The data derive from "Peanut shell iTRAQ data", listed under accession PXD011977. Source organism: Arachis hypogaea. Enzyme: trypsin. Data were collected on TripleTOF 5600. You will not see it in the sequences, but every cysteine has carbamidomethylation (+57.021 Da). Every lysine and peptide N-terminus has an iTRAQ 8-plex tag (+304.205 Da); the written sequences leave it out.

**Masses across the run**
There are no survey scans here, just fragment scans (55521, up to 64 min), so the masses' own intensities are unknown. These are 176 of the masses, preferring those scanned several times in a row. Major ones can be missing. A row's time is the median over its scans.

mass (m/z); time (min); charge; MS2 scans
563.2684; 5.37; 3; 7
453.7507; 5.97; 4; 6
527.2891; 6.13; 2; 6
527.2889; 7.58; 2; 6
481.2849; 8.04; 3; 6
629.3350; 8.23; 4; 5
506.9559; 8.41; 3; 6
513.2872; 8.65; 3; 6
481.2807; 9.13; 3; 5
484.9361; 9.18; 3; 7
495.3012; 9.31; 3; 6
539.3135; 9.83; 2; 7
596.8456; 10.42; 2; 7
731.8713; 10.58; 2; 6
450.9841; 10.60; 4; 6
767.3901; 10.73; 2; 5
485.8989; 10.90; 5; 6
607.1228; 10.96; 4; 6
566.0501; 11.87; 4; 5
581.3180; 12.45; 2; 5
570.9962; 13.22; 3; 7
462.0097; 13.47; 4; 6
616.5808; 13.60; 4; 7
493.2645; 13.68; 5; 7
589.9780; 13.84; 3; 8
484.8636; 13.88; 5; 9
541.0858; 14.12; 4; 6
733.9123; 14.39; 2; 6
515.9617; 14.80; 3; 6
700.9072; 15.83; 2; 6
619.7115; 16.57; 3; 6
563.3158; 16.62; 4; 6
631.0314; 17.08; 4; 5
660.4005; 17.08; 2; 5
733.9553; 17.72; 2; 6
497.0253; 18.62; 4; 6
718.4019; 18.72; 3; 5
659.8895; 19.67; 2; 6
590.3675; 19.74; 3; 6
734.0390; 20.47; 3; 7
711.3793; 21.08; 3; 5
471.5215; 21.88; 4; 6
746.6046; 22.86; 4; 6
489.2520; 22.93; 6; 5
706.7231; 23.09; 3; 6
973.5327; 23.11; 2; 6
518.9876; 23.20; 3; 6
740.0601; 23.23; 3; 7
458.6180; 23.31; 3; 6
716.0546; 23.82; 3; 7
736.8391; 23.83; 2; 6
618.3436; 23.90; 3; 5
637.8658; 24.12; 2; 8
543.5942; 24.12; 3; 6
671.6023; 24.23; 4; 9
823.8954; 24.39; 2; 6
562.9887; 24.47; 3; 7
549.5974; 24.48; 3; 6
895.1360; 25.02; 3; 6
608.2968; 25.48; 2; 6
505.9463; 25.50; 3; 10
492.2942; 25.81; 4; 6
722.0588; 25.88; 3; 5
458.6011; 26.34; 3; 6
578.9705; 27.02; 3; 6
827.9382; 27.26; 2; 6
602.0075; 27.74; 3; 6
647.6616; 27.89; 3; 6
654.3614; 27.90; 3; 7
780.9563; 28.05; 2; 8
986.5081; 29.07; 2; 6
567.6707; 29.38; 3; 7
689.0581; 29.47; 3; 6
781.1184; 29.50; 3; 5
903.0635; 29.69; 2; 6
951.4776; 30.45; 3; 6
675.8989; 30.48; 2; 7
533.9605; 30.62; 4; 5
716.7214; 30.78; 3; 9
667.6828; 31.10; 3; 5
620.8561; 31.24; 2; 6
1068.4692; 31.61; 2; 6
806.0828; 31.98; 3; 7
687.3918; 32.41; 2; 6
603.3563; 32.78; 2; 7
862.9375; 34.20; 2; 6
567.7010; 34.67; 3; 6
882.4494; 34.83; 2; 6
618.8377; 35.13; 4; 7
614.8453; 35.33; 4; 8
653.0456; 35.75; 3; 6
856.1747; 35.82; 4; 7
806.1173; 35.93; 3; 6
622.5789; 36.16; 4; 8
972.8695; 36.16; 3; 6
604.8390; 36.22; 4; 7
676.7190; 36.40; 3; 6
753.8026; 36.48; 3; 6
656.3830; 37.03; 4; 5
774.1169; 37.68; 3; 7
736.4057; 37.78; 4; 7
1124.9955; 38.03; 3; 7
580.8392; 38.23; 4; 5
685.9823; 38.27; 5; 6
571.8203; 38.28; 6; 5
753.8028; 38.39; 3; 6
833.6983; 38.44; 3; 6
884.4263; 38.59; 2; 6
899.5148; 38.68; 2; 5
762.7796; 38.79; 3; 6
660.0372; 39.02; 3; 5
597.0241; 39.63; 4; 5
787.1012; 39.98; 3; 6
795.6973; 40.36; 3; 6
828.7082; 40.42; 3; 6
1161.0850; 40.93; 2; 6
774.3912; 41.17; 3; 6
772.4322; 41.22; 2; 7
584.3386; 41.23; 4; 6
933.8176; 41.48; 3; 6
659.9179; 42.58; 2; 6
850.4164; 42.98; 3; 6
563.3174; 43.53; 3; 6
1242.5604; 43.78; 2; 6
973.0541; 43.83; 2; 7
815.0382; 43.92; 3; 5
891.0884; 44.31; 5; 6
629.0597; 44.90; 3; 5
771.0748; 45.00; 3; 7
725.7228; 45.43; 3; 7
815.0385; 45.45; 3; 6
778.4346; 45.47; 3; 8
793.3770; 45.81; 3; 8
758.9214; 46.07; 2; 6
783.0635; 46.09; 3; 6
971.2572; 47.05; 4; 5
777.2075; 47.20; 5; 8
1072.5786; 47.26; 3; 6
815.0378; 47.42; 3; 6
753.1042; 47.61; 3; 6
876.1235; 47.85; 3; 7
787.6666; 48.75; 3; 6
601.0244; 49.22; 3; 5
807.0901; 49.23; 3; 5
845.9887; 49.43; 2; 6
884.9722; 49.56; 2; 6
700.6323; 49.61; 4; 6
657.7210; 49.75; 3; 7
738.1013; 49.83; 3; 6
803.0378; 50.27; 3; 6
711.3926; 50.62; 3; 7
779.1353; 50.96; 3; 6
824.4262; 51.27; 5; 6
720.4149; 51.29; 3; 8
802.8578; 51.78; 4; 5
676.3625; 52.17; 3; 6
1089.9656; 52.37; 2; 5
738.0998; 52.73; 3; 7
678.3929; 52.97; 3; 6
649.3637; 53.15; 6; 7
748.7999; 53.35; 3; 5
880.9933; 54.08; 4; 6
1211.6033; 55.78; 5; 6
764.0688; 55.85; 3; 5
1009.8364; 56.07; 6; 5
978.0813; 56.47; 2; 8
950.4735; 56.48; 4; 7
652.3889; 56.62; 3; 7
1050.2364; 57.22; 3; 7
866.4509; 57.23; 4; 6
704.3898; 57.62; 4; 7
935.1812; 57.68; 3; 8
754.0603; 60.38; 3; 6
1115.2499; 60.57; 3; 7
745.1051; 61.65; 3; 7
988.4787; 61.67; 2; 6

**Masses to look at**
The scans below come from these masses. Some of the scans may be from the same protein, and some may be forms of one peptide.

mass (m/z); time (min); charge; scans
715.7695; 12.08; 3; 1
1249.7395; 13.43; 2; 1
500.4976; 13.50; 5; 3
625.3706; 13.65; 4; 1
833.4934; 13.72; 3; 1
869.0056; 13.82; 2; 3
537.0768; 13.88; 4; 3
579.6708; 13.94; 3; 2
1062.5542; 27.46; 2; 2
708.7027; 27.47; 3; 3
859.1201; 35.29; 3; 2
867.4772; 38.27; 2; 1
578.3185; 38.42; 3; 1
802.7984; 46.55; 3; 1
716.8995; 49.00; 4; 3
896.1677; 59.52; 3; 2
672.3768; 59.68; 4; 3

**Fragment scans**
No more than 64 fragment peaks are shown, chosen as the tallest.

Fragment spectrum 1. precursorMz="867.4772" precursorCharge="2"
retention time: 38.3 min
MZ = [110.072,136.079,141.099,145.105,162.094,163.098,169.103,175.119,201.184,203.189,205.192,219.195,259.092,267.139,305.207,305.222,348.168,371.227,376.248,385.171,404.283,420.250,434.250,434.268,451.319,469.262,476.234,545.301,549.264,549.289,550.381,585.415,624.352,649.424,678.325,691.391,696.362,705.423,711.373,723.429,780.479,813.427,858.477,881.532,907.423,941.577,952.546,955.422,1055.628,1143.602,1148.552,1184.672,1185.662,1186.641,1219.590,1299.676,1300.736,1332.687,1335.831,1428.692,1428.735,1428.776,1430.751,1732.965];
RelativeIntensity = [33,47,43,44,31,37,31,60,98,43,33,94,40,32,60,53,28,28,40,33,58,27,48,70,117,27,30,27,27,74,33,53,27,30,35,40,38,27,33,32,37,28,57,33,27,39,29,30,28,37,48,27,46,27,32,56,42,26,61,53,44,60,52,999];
Proposed sequence: EDENNLEALLLR at M+1 (85%) / none of these (15%)
Protein: J domain-containing protein (Ahy_B06g082310, A0A444YN63)
Explained peaks: 175.119 y1+, 434.250 b1+, 549.289 b2+, 585.415 y5+, 678.325 b3+, 858.477 precursor-NH3++, 941.577 y8+, 1055.628 y9+, 1148.552 b7+, 1184.672 y10+, 1219.590 b8+, 1299.676 y11+, 1332.687 b9+, 1428.735 b10-NH3+

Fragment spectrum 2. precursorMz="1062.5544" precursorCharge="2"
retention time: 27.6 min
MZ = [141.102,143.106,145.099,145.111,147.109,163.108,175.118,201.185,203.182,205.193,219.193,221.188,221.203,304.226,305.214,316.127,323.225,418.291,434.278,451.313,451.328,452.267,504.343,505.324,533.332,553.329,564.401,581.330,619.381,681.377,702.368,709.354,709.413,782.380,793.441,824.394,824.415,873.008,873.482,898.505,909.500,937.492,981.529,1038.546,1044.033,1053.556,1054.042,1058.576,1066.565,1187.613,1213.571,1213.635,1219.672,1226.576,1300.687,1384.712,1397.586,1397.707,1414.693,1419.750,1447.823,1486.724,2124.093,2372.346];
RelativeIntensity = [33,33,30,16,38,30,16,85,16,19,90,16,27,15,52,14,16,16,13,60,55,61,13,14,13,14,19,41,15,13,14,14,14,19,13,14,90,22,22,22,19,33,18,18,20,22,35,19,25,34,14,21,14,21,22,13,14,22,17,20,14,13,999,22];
Proposed sequence: FEQDIECGGGYIK (99%)
Protein: Calreticulin (Ahy_B03g068215, A0A445A8Z7)
Explained peaks: 305.214 tag ion, 451.313 y1+, 553.329 a2+, 564.401 y2+, 581.330 b2+, 681.377 a3+, 824.415 b4+, 909.500 a5+, 937.492 b5+, 1053.556 precursor-H2O++, 1054.042 precursor-NH3++, 1058.576 y7+, 1187.613 y8+, 1226.576 b7+, 1300.687 y9+, 1397.707 y10-H2O+, 2124.093 precursor+

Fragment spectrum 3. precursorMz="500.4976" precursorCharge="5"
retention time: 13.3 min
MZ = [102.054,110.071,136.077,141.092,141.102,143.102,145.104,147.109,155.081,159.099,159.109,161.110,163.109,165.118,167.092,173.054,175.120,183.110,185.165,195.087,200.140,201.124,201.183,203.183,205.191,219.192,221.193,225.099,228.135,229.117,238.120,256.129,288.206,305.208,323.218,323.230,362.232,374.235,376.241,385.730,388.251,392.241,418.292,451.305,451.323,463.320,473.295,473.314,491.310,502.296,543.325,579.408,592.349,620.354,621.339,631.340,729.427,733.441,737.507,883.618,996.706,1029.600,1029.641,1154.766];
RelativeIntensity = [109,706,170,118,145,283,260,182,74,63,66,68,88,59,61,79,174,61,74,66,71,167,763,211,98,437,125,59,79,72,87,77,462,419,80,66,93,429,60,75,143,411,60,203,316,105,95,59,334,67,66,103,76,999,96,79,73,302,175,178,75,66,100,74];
Proposed sequence: SVEIVEGN(deam)GGPGTIKK (85%) / none of these (15%)
Protein: Bet v I/Major latex protein domain-containing protein (Ahy_B01g055598, A0A445AWT1)
Explained peaks: 102.054 Imm-E, 238.120 internal-PGT-H2O, 256.129 internal-PGT, 392.241 b1+, 451.323 y1+, 463.320 a2+, 473.295 b2-H2O+, 491.310 b2+, 592.349 a3+, 620.354 b3+, 733.441 b4+, 883.618 y2+, 996.706 y3+, 1154.766 y5+

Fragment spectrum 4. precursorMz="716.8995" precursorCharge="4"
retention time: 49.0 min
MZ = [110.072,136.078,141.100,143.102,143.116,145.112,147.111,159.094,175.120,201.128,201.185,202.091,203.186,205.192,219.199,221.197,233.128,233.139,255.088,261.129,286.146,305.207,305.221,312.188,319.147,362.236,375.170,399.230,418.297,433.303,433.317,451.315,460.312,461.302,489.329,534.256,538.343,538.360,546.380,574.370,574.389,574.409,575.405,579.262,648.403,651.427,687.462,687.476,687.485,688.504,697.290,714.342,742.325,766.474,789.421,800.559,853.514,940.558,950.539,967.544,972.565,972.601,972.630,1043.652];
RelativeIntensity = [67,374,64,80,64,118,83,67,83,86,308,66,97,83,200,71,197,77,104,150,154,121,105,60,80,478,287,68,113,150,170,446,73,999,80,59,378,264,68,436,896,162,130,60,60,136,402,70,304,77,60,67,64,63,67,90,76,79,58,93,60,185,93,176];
Proposed sequence: GVIILGDAPYNFGYLNSDISK (99%)
Protein: Peptidase A1 domain-containing protein (Ahy_A09g043452, A0A445BI98)
Explained peaks: 136.078 Imm-Y, 362.236 b1+, 375.170 internal-PYN, 433.303 a2+, 451.315 y1+, 461.302 b2+, 538.343 y2+, 574.389 b3+, 579.262 internal-PYNFG, 651.427 y3+, 687.476 b4+, 742.325 internal-PYNFGY, 766.474 y4+, 800.559 b5+, 967.544 y6+, 972.601 b7+, 1043.652 b8+

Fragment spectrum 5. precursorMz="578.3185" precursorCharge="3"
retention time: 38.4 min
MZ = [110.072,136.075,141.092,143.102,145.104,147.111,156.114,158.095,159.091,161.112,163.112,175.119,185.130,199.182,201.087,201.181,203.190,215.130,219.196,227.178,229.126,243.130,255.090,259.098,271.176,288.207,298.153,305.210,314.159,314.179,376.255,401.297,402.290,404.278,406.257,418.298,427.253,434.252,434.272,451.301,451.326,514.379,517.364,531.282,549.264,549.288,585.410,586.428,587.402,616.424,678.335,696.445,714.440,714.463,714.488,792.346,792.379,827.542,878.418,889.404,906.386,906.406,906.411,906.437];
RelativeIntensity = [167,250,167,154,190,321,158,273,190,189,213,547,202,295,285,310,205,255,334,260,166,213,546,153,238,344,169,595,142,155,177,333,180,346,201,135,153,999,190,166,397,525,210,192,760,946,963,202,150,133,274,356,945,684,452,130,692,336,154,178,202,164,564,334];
Proposed sequence: EDENNLEALLLR (99%)
Protein: J domain-containing protein (Ahy_B06g082310, A0A444YN63)
Explained peaks: 158.095 y1-NH3+, 175.119 y1+, 185.130 internal-AL, 199.182 internal-LL-CO, 201.087 internal-EA, 227.178 internal-LL, 271.176 y2-NH3+, 288.207 y2+, 401.297 y3+, 406.257 a1+, 434.252 b1+, 514.379 y4+, 531.282 b2-H2O+, 549.288 b2+, 585.410 y5+, 678.335 b3+, 696.445 y6-H2O+, 714.440 y6+, 792.379 b4+, 827.542 y7+, 878.418 a5+, 889.404 b5-NH3+, 906.411 b5+

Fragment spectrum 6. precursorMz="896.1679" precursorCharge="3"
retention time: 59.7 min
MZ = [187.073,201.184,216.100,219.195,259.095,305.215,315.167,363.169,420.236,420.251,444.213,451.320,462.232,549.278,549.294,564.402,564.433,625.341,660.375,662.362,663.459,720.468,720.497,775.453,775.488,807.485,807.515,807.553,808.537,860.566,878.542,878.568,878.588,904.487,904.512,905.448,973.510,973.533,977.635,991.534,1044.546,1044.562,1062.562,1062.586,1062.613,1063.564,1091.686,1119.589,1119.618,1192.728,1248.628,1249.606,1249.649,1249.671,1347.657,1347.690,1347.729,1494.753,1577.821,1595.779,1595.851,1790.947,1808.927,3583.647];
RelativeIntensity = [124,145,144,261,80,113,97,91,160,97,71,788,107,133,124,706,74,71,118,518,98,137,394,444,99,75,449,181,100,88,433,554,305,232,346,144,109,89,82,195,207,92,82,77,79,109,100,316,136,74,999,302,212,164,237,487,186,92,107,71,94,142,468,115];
Proposed sequence: DELLESAGEVFTNVASGVLK (99%)
Protein: Probable quinone oxidoreductase (Ahy_A08g040710, A0A445C042)
Explained peaks: 187.073 internal-GE, 216.100 internal-TN, 305.215 tag ion, 315.167 internal-TNV, 363.169 internal-FTN, 420.236 b1+, 451.320 y1+, 462.232 internal-VFTN, 549.278 b2+, 564.402 y2+, 662.362 b3+, 663.459 y3+, 720.497 y4+, 775.453 b4+, 807.515 y5+, 860.566 y6-H2O+, 878.568 y6+, 904.487 b5+, 973.510 b6-H2O+, 977.635 y7+, 991.534 b6+, 1044.546 b7-H2O+, 1062.562 b7+, 1063.564 b7+ M+1, 1091.686 y8+, 1119.589 b8+, 1192.728 y9+, 1248.628 b9+, 1347.690 b10+, 1494.753 b11+, 1577.821 b12-H2O+, 1595.779 b12+, 1790.947 b14-H2O+, 1808.927 b14+

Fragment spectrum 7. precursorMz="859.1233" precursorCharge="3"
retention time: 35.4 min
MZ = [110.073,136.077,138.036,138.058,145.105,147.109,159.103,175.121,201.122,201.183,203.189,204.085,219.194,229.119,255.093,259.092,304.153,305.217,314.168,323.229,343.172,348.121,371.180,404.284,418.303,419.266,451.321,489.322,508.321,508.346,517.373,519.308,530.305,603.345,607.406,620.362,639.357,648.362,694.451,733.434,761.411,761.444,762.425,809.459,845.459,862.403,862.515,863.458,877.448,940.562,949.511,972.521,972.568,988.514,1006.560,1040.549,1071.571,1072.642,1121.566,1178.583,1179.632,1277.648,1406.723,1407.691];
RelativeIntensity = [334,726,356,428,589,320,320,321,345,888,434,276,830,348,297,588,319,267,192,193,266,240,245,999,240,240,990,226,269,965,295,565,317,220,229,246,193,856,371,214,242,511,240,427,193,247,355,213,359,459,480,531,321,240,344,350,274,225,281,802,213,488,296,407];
Proposed sequence: VN(deam)EITSGNGVEVVYDSVGK (99%)
Protein: Probable quinone oxidoreductase (Ahy_A08g040710, A0A445C042)
Explained peaks: 136.077 Imm-Y, 305.217 tag ion, 404.284 b1+, 451.321 y1+, 508.346 y2+, 519.308 b2+, 607.406 y3+, 620.362 a3+, 648.362 b3+, 694.451 y4+, 761.444 b4+, 809.459 y5+, 845.459 b5-NH3+, 949.511 b6+, 972.521 y6+, 988.514 b7-H2O+, 1006.560 b7+

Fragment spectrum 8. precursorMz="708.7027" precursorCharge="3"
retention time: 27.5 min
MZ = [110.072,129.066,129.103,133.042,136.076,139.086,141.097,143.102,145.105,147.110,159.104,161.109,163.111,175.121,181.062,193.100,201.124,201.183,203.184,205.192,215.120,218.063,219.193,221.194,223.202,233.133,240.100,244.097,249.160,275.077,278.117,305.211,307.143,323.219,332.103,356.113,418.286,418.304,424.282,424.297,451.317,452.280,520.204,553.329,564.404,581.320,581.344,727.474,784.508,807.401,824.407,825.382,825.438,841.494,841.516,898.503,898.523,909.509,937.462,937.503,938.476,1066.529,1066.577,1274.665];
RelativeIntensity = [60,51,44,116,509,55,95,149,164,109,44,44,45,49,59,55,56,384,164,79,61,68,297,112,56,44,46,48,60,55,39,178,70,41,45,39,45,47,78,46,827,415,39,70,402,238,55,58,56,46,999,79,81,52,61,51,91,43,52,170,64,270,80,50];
The same neutral mass as scan 2, in a different charge state and at about the same time. Shared peaks include scan 2's b2+, b4+, b5+, y1+ and y2+.
Proposed sequence: FEQDIECGGGYIK (99%)
Protein: Calreticulin (Ahy_B03g068215, A0A445A8Z7)
Explained peaks: 133.042 Imm-C(cam), 136.076 Imm-Y, 305.211 tag ion, 332.103 internal-CGGG, 424.282 a1+, 451.317 y1+, 452.280 b1+, 553.329 a2+, 564.404 y2+, 581.320 b2+, 727.474 y3+, 824.407 b4+, 841.516 y5+, 898.523 y6+, 937.503 b5+, 1066.529 b6+

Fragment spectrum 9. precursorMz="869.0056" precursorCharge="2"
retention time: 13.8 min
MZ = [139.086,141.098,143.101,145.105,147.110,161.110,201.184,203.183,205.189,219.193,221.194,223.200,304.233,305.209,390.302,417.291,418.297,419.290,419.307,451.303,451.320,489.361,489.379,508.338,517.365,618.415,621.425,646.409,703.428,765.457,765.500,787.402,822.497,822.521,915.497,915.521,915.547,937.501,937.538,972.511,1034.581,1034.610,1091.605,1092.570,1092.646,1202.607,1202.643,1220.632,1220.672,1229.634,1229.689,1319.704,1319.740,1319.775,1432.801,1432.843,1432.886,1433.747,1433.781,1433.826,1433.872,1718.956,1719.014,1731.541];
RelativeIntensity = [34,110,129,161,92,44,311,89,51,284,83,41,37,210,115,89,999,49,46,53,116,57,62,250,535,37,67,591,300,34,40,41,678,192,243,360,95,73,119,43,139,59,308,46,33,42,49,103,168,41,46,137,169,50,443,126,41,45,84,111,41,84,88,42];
Proposed sequence: LVEGPN(deam)GGSIGK (99%)
Protein: Bet v I/Major latex protein domain-containing protein (Ahy_B01g055598, A0A445AWT1)
Explained peaks: 390.302 a1+, 418.297 b1+, 451.320 y1+, 489.361 a2+, 508.338 y2+, 517.365 b2+, 618.415 a3+, 621.425 y3+, 646.409 b3+, 703.428 b4+, 822.497 y6+, 915.497 b6+, 937.538 y7+, 1034.581 y8+, 1091.605 y9+, 1202.643 y10-H2O+, 1220.632 y10+, 1229.689 b10+, 1319.704 y11+

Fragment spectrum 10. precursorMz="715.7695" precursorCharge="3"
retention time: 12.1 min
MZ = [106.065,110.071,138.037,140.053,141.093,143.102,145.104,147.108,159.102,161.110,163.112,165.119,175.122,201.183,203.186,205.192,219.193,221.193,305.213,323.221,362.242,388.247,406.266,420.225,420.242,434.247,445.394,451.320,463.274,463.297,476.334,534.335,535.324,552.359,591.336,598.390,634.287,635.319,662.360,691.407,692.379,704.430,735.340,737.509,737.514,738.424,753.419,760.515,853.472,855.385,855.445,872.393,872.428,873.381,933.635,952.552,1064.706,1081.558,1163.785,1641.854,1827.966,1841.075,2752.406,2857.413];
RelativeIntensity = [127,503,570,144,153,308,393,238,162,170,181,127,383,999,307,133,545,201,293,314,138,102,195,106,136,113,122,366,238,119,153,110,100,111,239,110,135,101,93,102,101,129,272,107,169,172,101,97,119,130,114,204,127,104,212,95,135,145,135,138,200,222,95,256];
Proposed sequence: KLTIVEDGETK (90%)
Protein: Bet v I/Major latex protein domain-containing protein (Ahy_B01g055598, A0A445AWT1)
Explained peaks: 451.320 y1+, 476.334 b3++, 552.359 y2+, 704.430 b7++, 737.514 b1+, 738.424 y4+, 853.472 y5+, 933.635 b3-H2O+, 1064.706 b4+, 1081.558 y7+, 1163.785 b5+

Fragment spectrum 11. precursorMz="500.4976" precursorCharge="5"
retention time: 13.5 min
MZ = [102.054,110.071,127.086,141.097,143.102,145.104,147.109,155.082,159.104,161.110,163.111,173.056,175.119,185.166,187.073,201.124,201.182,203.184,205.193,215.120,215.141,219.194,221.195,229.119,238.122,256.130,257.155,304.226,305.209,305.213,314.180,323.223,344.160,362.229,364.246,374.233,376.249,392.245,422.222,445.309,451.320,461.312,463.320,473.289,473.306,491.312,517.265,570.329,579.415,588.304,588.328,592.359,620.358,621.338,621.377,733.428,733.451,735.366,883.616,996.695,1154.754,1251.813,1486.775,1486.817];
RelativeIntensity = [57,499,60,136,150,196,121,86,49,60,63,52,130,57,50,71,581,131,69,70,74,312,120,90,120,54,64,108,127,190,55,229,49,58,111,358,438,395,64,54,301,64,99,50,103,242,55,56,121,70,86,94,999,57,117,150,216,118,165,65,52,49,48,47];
Same precursor as scan 3 and at about the same time. Recurring here: that scan's b1+, b2+, b3+, b4+, y1+, y2+, y3+ and y5+.
Proposed sequence: SVEIVEGN(deam)GGPGTIKK (85%) / none of these (15%)
Protein: Bet v I/Major latex protein domain-containing protein (Ahy_B01g055598, A0A445AWT1)
Explained peaks: 102.054 Imm-E, 256.130 internal-PGT, 305.213 tag ion, 364.246 a1+, 392.245 b1+, 451.320 y1+, 463.320 a2+, 473.306 b2-H2O+, 491.312 b2+, 592.359 a3+, 620.358 b3+, 733.451 b4+, 883.616 y2+, 996.695 y3+, 1154.754 y5+, 1251.813 y6+

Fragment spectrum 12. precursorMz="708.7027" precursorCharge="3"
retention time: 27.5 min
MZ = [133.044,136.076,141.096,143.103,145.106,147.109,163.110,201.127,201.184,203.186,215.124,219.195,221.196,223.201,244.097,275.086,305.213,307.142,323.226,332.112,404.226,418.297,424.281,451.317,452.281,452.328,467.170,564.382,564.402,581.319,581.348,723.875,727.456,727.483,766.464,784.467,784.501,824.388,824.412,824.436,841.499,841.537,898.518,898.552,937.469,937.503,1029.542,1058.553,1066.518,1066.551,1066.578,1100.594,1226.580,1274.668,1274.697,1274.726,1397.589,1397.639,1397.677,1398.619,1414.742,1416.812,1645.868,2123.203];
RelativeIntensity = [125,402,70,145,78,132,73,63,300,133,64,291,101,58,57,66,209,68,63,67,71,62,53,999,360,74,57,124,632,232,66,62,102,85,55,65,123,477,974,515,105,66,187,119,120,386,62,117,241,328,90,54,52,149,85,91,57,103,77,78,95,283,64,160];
Same precursor as scan 8 and at about the same time. Recurring here: that scan's b2+, b4+, b5+, b6+, y1+, y2+, y5+ and y6+.
Proposed sequence: FEQDIECGGGYIK (99%)
Protein: Calreticulin (Ahy_B03g068215, A0A445A8Z7)
Explained peaks: 133.044 Imm-C(cam), 136.076 Imm-Y, 305.213 tag ion, 424.281 a1+, 451.317 y1+, 452.281 b1+, 564.402 y2+, 581.319 b2+, 727.456 y3+, 784.501 y4+, 824.412 b4+, 841.499 y5+, 898.518 y6+, 937.503 b5+, 1058.553 y7+, 1066.551 b6+, 1226.580 b7+, 1397.639 b10+, 1397.677 y10-H2O+

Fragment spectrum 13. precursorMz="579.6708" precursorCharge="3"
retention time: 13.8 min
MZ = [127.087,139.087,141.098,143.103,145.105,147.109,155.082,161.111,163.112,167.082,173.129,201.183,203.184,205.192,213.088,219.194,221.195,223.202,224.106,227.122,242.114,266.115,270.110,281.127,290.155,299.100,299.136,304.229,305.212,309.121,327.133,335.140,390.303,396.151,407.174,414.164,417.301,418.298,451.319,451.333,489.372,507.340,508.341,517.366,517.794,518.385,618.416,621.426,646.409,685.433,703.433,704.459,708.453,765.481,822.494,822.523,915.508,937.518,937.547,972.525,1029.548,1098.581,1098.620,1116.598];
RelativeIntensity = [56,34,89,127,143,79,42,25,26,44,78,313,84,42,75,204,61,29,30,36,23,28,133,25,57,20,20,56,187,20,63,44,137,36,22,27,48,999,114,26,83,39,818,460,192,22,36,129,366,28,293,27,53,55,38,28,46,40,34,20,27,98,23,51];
The same neutral mass as scan 9, in a different charge state and at about the same time. The peaks in common include that scan's b3+, b4+, b6+, y1+, y2+, y3+, y6+ and y7+.
Proposed sequence: LVEGPN(deam)GGSIGK (98%)
Protein: Bet v I/Major latex protein domain-containing protein (Ahy_B01g055598, A0A445AWT1)
Explained peaks: 127.087 internal-GP-CO, 155.082 internal-GP, 213.088 internal-PN(deam), 270.110 internal-GPN(deam), 305.212 tag ion, 327.133 internal-GPN(deam)G, 390.303 a1+, 414.164 internal-PN(deam)GGS, 418.298 b1+, 451.319 y1+, 489.372 a2+, 508.341 y2+, 517.366 b2+, 517.794 y8++, 618.416 a3+, 621.426 y3+, 646.409 b3+, 703.433 b4+, 708.453 y4+, 765.481 y5+, 822.494 y6+, 915.508 b6+, 937.518 y7+, 972.525 b7+, 1029.548 b8+, 1098.581 b9-H2O+, 1116.598 b9+

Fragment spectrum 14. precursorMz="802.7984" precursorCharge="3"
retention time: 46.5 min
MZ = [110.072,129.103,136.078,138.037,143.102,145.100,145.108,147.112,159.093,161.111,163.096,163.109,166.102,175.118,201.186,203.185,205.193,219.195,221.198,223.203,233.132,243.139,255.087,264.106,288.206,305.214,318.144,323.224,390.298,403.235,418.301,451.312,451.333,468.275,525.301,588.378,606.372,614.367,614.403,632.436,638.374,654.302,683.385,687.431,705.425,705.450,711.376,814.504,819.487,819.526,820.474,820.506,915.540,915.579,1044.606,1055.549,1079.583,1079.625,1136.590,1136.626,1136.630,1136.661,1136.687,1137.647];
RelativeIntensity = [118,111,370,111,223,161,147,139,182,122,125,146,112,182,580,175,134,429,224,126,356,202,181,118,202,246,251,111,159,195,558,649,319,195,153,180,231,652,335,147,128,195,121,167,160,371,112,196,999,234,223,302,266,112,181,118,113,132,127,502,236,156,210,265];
Proposed sequence: ISTVNPYGILETSIYK (99%)
Protein: Peptidase A1 domain-containing protein (Ahy_A09g043452, A0A445BI98)
Explained peaks: 136.078 Imm-Y, 305.214 tag ion, 318.144 internal-PYG, 390.298 a1+, 418.301 b1+, 451.312 y1+, 606.372 b3+, 687.431 b4-H2O+, 705.450 b4+, 814.504 y4+, 819.487 b5+, 915.540 y5+, 1044.606 y6+, 1079.583 b7+, 1136.626 b8+

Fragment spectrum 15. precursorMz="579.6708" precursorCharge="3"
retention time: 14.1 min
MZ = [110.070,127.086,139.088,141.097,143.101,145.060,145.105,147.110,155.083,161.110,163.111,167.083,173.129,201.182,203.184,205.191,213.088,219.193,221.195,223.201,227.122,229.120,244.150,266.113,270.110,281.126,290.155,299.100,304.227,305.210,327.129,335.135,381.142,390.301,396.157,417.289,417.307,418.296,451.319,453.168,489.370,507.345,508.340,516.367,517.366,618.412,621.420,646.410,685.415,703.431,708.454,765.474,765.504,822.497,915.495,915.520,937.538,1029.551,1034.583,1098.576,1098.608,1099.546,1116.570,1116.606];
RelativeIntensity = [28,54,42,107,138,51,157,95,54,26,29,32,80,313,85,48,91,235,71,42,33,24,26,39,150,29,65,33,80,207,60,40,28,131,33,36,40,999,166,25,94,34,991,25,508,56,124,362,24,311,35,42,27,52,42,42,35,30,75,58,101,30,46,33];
Same precursor as scan 13 and at about the same time. The peaks in common include that scan's b8+, y1+, y2+, y3+, y4+, y5+, y6+ and y7+.
Proposed sequence: LVEGPN(deam)GGSIGK (98%)
Protein: Bet v I/Major latex protein domain-containing protein (Ahy_B01g055598, A0A445AWT1)
Explained peaks: 127.086 internal-GP-CO, 145.060 internal-GS, 155.083 internal-GP, 213.088 internal-PN(deam), 229.120 internal-VE, 270.110 internal-GPN(deam), 327.129 internal-GPN(deam)G, 390.301 a1+, 418.296 b1+, 451.319 y1+, 489.370 a2+, 508.340 y2+, 517.366 b2+, 618.412 a3+, 621.420 y3+, 646.410 b3+, 685.415 b4-H2O+, 703.431 b4+, 708.454 y4+, 765.474 y5+, 822.497 y6+, 915.520 b6+, 937.538 y7+, 1029.551 b8+, 1034.583 y8+, 1098.576 b9-H2O+, 1099.546 b9-NH3+, 1116.570 b9+

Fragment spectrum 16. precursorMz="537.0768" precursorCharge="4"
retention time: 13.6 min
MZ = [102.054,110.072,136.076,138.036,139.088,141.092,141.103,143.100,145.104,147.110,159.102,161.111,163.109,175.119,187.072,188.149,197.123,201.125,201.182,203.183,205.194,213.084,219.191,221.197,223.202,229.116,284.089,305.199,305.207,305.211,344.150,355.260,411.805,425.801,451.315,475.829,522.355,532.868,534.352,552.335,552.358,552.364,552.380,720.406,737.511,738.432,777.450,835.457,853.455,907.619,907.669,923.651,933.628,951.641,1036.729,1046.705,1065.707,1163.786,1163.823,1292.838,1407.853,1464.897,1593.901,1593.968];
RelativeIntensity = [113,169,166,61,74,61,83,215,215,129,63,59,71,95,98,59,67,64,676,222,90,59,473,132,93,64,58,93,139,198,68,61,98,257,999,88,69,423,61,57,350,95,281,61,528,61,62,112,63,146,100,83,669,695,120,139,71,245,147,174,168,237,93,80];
Same neutral mass as scan 10, at another charge. The peaks in common include scan 10's b1+, b5+, y1+, y2+, y4+ and y5+.
Proposed sequence: KLTIVEDGETK (99%)
Protein: Bet v I/Major latex protein domain-containing protein (Ahy_B01g055598, A0A445AWT1)
Explained peaks: 102.054 Imm-E, 187.072 internal-GE, 201.125 internal-VE-CO, 229.116 internal-VE, 305.211 tag ion, 425.801 b2++, 451.315 y1+, 532.868 b4++, 534.352 y2-H2O+, 552.364 y2+, 720.406 y4-H2O+, 737.511 b1+, 738.432 y4+, 835.457 y5-H2O+, 853.455 y5+, 923.651 a3+, 933.628 b3-H2O+, 951.641 b3+, 1046.705 b4-H2O+, 1163.786 b5+, 1292.838 b6+, 1407.853 b7+, 1464.897 b8+, 1593.901 b9+

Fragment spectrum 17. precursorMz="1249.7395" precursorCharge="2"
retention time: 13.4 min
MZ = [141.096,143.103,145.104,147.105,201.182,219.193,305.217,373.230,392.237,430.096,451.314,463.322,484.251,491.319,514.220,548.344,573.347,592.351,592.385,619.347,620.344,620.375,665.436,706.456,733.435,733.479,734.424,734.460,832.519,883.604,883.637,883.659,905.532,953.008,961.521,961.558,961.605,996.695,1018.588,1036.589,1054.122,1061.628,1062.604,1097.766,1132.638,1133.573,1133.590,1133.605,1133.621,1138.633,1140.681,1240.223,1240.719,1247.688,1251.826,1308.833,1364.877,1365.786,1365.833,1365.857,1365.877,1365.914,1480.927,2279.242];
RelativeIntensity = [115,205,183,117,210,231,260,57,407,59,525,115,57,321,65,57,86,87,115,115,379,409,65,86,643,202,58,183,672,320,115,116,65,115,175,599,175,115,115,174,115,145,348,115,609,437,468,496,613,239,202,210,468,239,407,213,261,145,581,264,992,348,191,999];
The same neutral mass as scan 3, in a different charge state and at about the same time. The peaks in common include that scan's b1+, b2+, b3+, b4+, y1+, y2+ and y3+.
Proposed sequence: SVEIVEGN(deam)GGPGTIKK (90%)
Protein: Bet v I/Major latex protein domain-containing protein (Ahy_B01g055598, A0A445AWT1)
Explained peaks: 392.237 b1+, 451.314 y1+, 463.322 a2+, 491.319 b2+, 592.351 a3+, 620.344 b3+, 733.435 b4+, 832.519 b5+, 883.604 y2+, 961.558 b6+, 996.695 y3+, 1018.588 b7+, 1054.122 y15++, 1097.766 y4+, 1133.605 b8+, 1240.719 precursor-H2O++, 1251.826 y6+, 1308.833 y7+, 1365.877 y8+

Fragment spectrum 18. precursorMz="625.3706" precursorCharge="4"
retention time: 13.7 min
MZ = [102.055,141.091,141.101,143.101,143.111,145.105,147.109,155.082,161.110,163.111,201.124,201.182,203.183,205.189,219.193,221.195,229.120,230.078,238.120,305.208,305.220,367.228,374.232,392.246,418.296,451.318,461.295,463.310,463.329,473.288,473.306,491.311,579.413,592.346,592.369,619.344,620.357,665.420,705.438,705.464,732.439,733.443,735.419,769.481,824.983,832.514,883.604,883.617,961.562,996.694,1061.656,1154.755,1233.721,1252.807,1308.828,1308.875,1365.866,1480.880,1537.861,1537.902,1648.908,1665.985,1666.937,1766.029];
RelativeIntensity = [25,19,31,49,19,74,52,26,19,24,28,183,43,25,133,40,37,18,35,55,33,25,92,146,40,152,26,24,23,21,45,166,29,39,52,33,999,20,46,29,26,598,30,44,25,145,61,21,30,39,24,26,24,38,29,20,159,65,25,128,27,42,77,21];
The same neutral mass as scan 3, in a different charge state and at about the same time. The peaks in common include that scan's b1+, b2+, b3+, b4+, y1+, y2+, y3+ and y5+.
Proposed sequence: SVEIVEGN(deam)GGPGTIKK (90%)
Protein: Bet v I/Major latex protein domain-containing protein (Ahy_B01g055598, A0A445AWT1)
Explained peaks: 102.055 Imm-E, 155.082 internal-GP, 201.124 internal-VE-CO, 229.120 internal-VE, 230.078 internal-GN(deam)G, 392.246 b1+, 451.318 y1+, 463.310 a2+, 473.306 b2-H2O+, 491.311 b2+, 592.369 a3+, 620.357 b3+, 732.439 y9-NH3++, 733.443 b4+, 824.983 y11-H2O++, 832.514 b5+, 883.617 y2+, 961.562 b6+, 996.694 y3+, 1154.755 y5+, 1308.828 y7+, 1365.866 y8+, 1480.880 y9+, 1537.902 y10+, 1666.937 y11+, 1766.029 y12+

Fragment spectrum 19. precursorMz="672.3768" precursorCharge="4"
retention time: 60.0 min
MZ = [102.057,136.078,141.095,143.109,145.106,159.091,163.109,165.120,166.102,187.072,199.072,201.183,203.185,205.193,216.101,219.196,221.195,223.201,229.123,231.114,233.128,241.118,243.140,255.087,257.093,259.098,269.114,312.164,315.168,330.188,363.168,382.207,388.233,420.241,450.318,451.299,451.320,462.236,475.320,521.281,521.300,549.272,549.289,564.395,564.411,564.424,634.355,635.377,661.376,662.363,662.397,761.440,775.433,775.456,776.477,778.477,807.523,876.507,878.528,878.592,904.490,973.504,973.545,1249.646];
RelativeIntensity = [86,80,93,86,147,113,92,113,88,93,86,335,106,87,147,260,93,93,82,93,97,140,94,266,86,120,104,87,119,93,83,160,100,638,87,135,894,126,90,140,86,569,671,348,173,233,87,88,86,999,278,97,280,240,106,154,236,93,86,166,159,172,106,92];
The same neutral mass as scan 6, at another charge and at about the same time. Shared peaks include that scan's b1+, b2+, b3+, b4+, b5+, y1+, y2+ and y5+.
Proposed sequence: DELLESAGEVFTNVASGVLK (90%)
Protein: Probable quinone oxidoreductase (Ahy_A08g040710, A0A445C042)
Explained peaks: 315.168 internal-TNV, 363.168 internal-FTN, 420.241 b1+, 451.320 y1+, 462.236 internal-VFTN, 521.281 a2+, 549.289 b2+, 564.395 y2+, 662.363 b3+, 775.456 b4+, 807.523 y5+, 904.490 b5+, 973.504 b6-H2O+

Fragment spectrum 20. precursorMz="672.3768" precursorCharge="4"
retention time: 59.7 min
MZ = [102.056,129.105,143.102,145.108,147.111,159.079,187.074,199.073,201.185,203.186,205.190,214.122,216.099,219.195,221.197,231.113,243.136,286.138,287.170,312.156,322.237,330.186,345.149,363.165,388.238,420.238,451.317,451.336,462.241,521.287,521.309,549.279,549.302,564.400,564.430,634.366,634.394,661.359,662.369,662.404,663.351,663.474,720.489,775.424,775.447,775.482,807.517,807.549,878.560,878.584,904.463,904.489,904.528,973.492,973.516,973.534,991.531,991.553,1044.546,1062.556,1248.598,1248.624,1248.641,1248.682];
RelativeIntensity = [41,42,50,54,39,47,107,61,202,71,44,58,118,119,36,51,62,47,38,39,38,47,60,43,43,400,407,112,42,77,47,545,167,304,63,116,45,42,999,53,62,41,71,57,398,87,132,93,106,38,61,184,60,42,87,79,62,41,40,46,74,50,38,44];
The same precursor as scan 19 and at about the same time. The peaks in common include scan 19's b1+, b2+, b3+, b4+, b5+, y1+, y2+ and y5+.
Proposed sequence: DELLESAGEVFTNVASGVLK (99%)
Protein: Probable quinone oxidoreductase (Ahy_A08g040710, A0A445C042)
Explained peaks: 102.056 Imm-E, 216.099 internal-TN, 286.138 internal-GEV, 363.165 internal-FTN, 420.238 b1+, 451.317 y1+, 521.287 a2+, 549.279 b2+, 564.400 y2+, 634.366 a3+, 662.369 b3+, 663.474 y3+, 720.489 y4+, 775.447 b4+, 807.517 y5+, 878.560 y6+, 904.489 b5+, 973.516 b6-H2O+, 991.531 b6+, 1044.546 b7-H2O+, 1062.556 b7+, 1248.624 b9+

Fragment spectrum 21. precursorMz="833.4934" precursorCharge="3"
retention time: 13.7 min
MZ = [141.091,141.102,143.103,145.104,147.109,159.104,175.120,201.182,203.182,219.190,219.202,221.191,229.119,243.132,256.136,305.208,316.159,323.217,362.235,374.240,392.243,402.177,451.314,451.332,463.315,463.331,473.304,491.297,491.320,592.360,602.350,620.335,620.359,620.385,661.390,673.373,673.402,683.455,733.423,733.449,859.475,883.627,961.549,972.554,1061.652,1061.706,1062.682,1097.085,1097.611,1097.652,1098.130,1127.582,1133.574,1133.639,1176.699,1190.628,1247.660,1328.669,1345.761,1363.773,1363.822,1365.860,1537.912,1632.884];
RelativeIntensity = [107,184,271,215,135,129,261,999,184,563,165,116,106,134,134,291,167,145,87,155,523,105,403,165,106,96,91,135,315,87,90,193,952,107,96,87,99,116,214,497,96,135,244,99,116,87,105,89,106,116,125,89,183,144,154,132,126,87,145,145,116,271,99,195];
The same neutral mass as scan 18, in a different charge state and at about the same time. Recurring here: that scan's b2+, b3+, b4+, b6+, y1+, y2+, y8+ and y10+.
Proposed sequence: SVEIVEGN(deam)GGPGTIKK (95%)
Protein: Bet v I/Major latex protein domain-containing protein (Ahy_B01g055598, A0A445AWT1)
Explained peaks: 392.243 b1+, 451.314 y1+, 463.315 a2+, 473.304 b2-H2O+, 491.320 b2+, 592.360 a3+, 602.350 b3-H2O+, 620.359 b3+, 733.449 b4+, 883.627 y2+, 961.549 b6+, 1190.628 b9+, 1247.660 b10+, 1365.860 y8+, 1537.912 y10+

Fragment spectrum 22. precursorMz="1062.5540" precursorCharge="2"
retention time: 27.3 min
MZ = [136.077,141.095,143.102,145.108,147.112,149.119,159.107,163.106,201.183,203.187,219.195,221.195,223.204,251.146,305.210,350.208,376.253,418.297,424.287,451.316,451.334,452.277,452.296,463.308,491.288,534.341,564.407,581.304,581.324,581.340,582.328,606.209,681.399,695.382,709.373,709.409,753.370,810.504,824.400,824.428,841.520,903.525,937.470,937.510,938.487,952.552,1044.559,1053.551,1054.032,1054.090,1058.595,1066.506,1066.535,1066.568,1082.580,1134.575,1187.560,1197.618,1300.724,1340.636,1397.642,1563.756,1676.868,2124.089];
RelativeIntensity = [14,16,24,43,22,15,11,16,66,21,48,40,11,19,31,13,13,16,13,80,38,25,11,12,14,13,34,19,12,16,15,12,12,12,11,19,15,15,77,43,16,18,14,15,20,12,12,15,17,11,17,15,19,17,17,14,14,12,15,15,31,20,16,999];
The same precursor as scan 2 and at about the same time. The peaks in common include scan 2's b2+, b4+, b5+, y1+ and y2+.
Proposed sequence: FEQDIECGGGYIK (99%)
Protein: Calreticulin (Ahy_B03g068215, A0A445A8Z7)
Explained peaks: 136.077 Imm-Y, 305.210 tag ion, 424.287 a1+, 451.316 y1+, 452.277 b1+, 564.407 y2+, 581.324 b2+, 681.399 a3+, 709.373 b3+, 824.400 b4+, 841.520 y5+, 937.510 b5+, 1053.551 precursor-H2O++, 1054.032 precursor-NH3++, 1066.535 b6+, 1340.636 b9+, 1397.642 b10+, 2124.089 precursor+

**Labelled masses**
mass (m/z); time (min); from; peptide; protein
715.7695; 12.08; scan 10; KLTIVEDGETK; Bet v I/Major latex protein domain-containing protein (A0A445AWT1)
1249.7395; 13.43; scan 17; SVEIVEGN(deam)GGPGTIKK; Bet v I/Major latex protein domain-containing protein (A0A445AWT1)
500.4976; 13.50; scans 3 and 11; SVEIVEGN(deam)GGPGTIKK; Bet v I/Major latex protein domain-containing protein (A0A445AWT1)
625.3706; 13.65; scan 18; SVEIVEGN(deam)GGPGTIKK; Bet v I/Major latex protein domain-containing protein (A0A445AWT1)
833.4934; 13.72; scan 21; SVEIVEGN(deam)GGPGTIKK; Bet v I/Major latex protein domain-containing protein (A0A445AWT1)
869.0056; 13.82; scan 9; LVEGPN(deam)GGSIGK; Bet v I/Major latex protein domain-containing protein (A0A445AWT1)
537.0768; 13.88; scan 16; KLTIVEDGETK; Bet v I/Major latex protein domain-containing protein (A0A445AWT1)
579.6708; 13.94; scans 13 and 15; LVEGPN(deam)GGSIGK; Bet v I/Major latex protein domain-containing protein (A0A445AWT1)
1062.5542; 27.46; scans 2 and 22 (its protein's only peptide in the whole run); FEQDIECGGGYIK; Calreticulin (A0A445A8Z7) (rests on one peptide)
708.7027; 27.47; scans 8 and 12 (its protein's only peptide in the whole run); FEQDIECGGGYIK; Calreticulin (A0A445A8Z7) (rests on one peptide)
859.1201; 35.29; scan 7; VN(deam)EITSGNGVEVVYDSVGK; Probable quinone oxidoreductase (A0A445C042)
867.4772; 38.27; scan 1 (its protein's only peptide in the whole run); EDENNLEALLLR at M+1; J domain-containing protein (A0A444YN63) (rests on one peptide)
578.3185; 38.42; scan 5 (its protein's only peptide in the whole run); EDENNLEALLLR; J domain-containing protein (A0A444YN63) (rests on one peptide)
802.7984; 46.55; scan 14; ISTVNPYGILETSIYK; Peptidase A1 domain-containing protein (A0A445BI98)
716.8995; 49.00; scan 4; GVIILGDAPYNFGYLNSDISK; Peptidase A1 domain-containing protein (A0A445BI98)
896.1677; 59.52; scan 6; DELLESAGEVFTNVASGVLK; Probable quinone oxidoreductase (A0A445C042)
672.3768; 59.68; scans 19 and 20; DELLESAGEVFTNVASGVLK; Probable quinone oxidoreductase (A0A445C042)

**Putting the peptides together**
- Scans 3, 9, 10, 11, 13, 15, 16, 17, 18 and 21: 3 peptides of Bet v I/Major latex protein domain-containing protein (Ahy_B01g055598, A0A445AWT1). These scans cover residues 39-64 and 103-114 of its 283 residues.
- Scans 4 and 14: 2 peptides of Peptidase A1 domain-containing protein (Ahy_A09g043452, A0A445BI98). These scans cover residues 209-229 and 289-304 of its 445 residues.
- Scans 6, 7, 19 and 20: 2 peptides of Probable quinone oxidoreductase (Ahy_A08g040710, A0A445C042). These scans cover residues 296-314 and 368-387 of its 419 residues.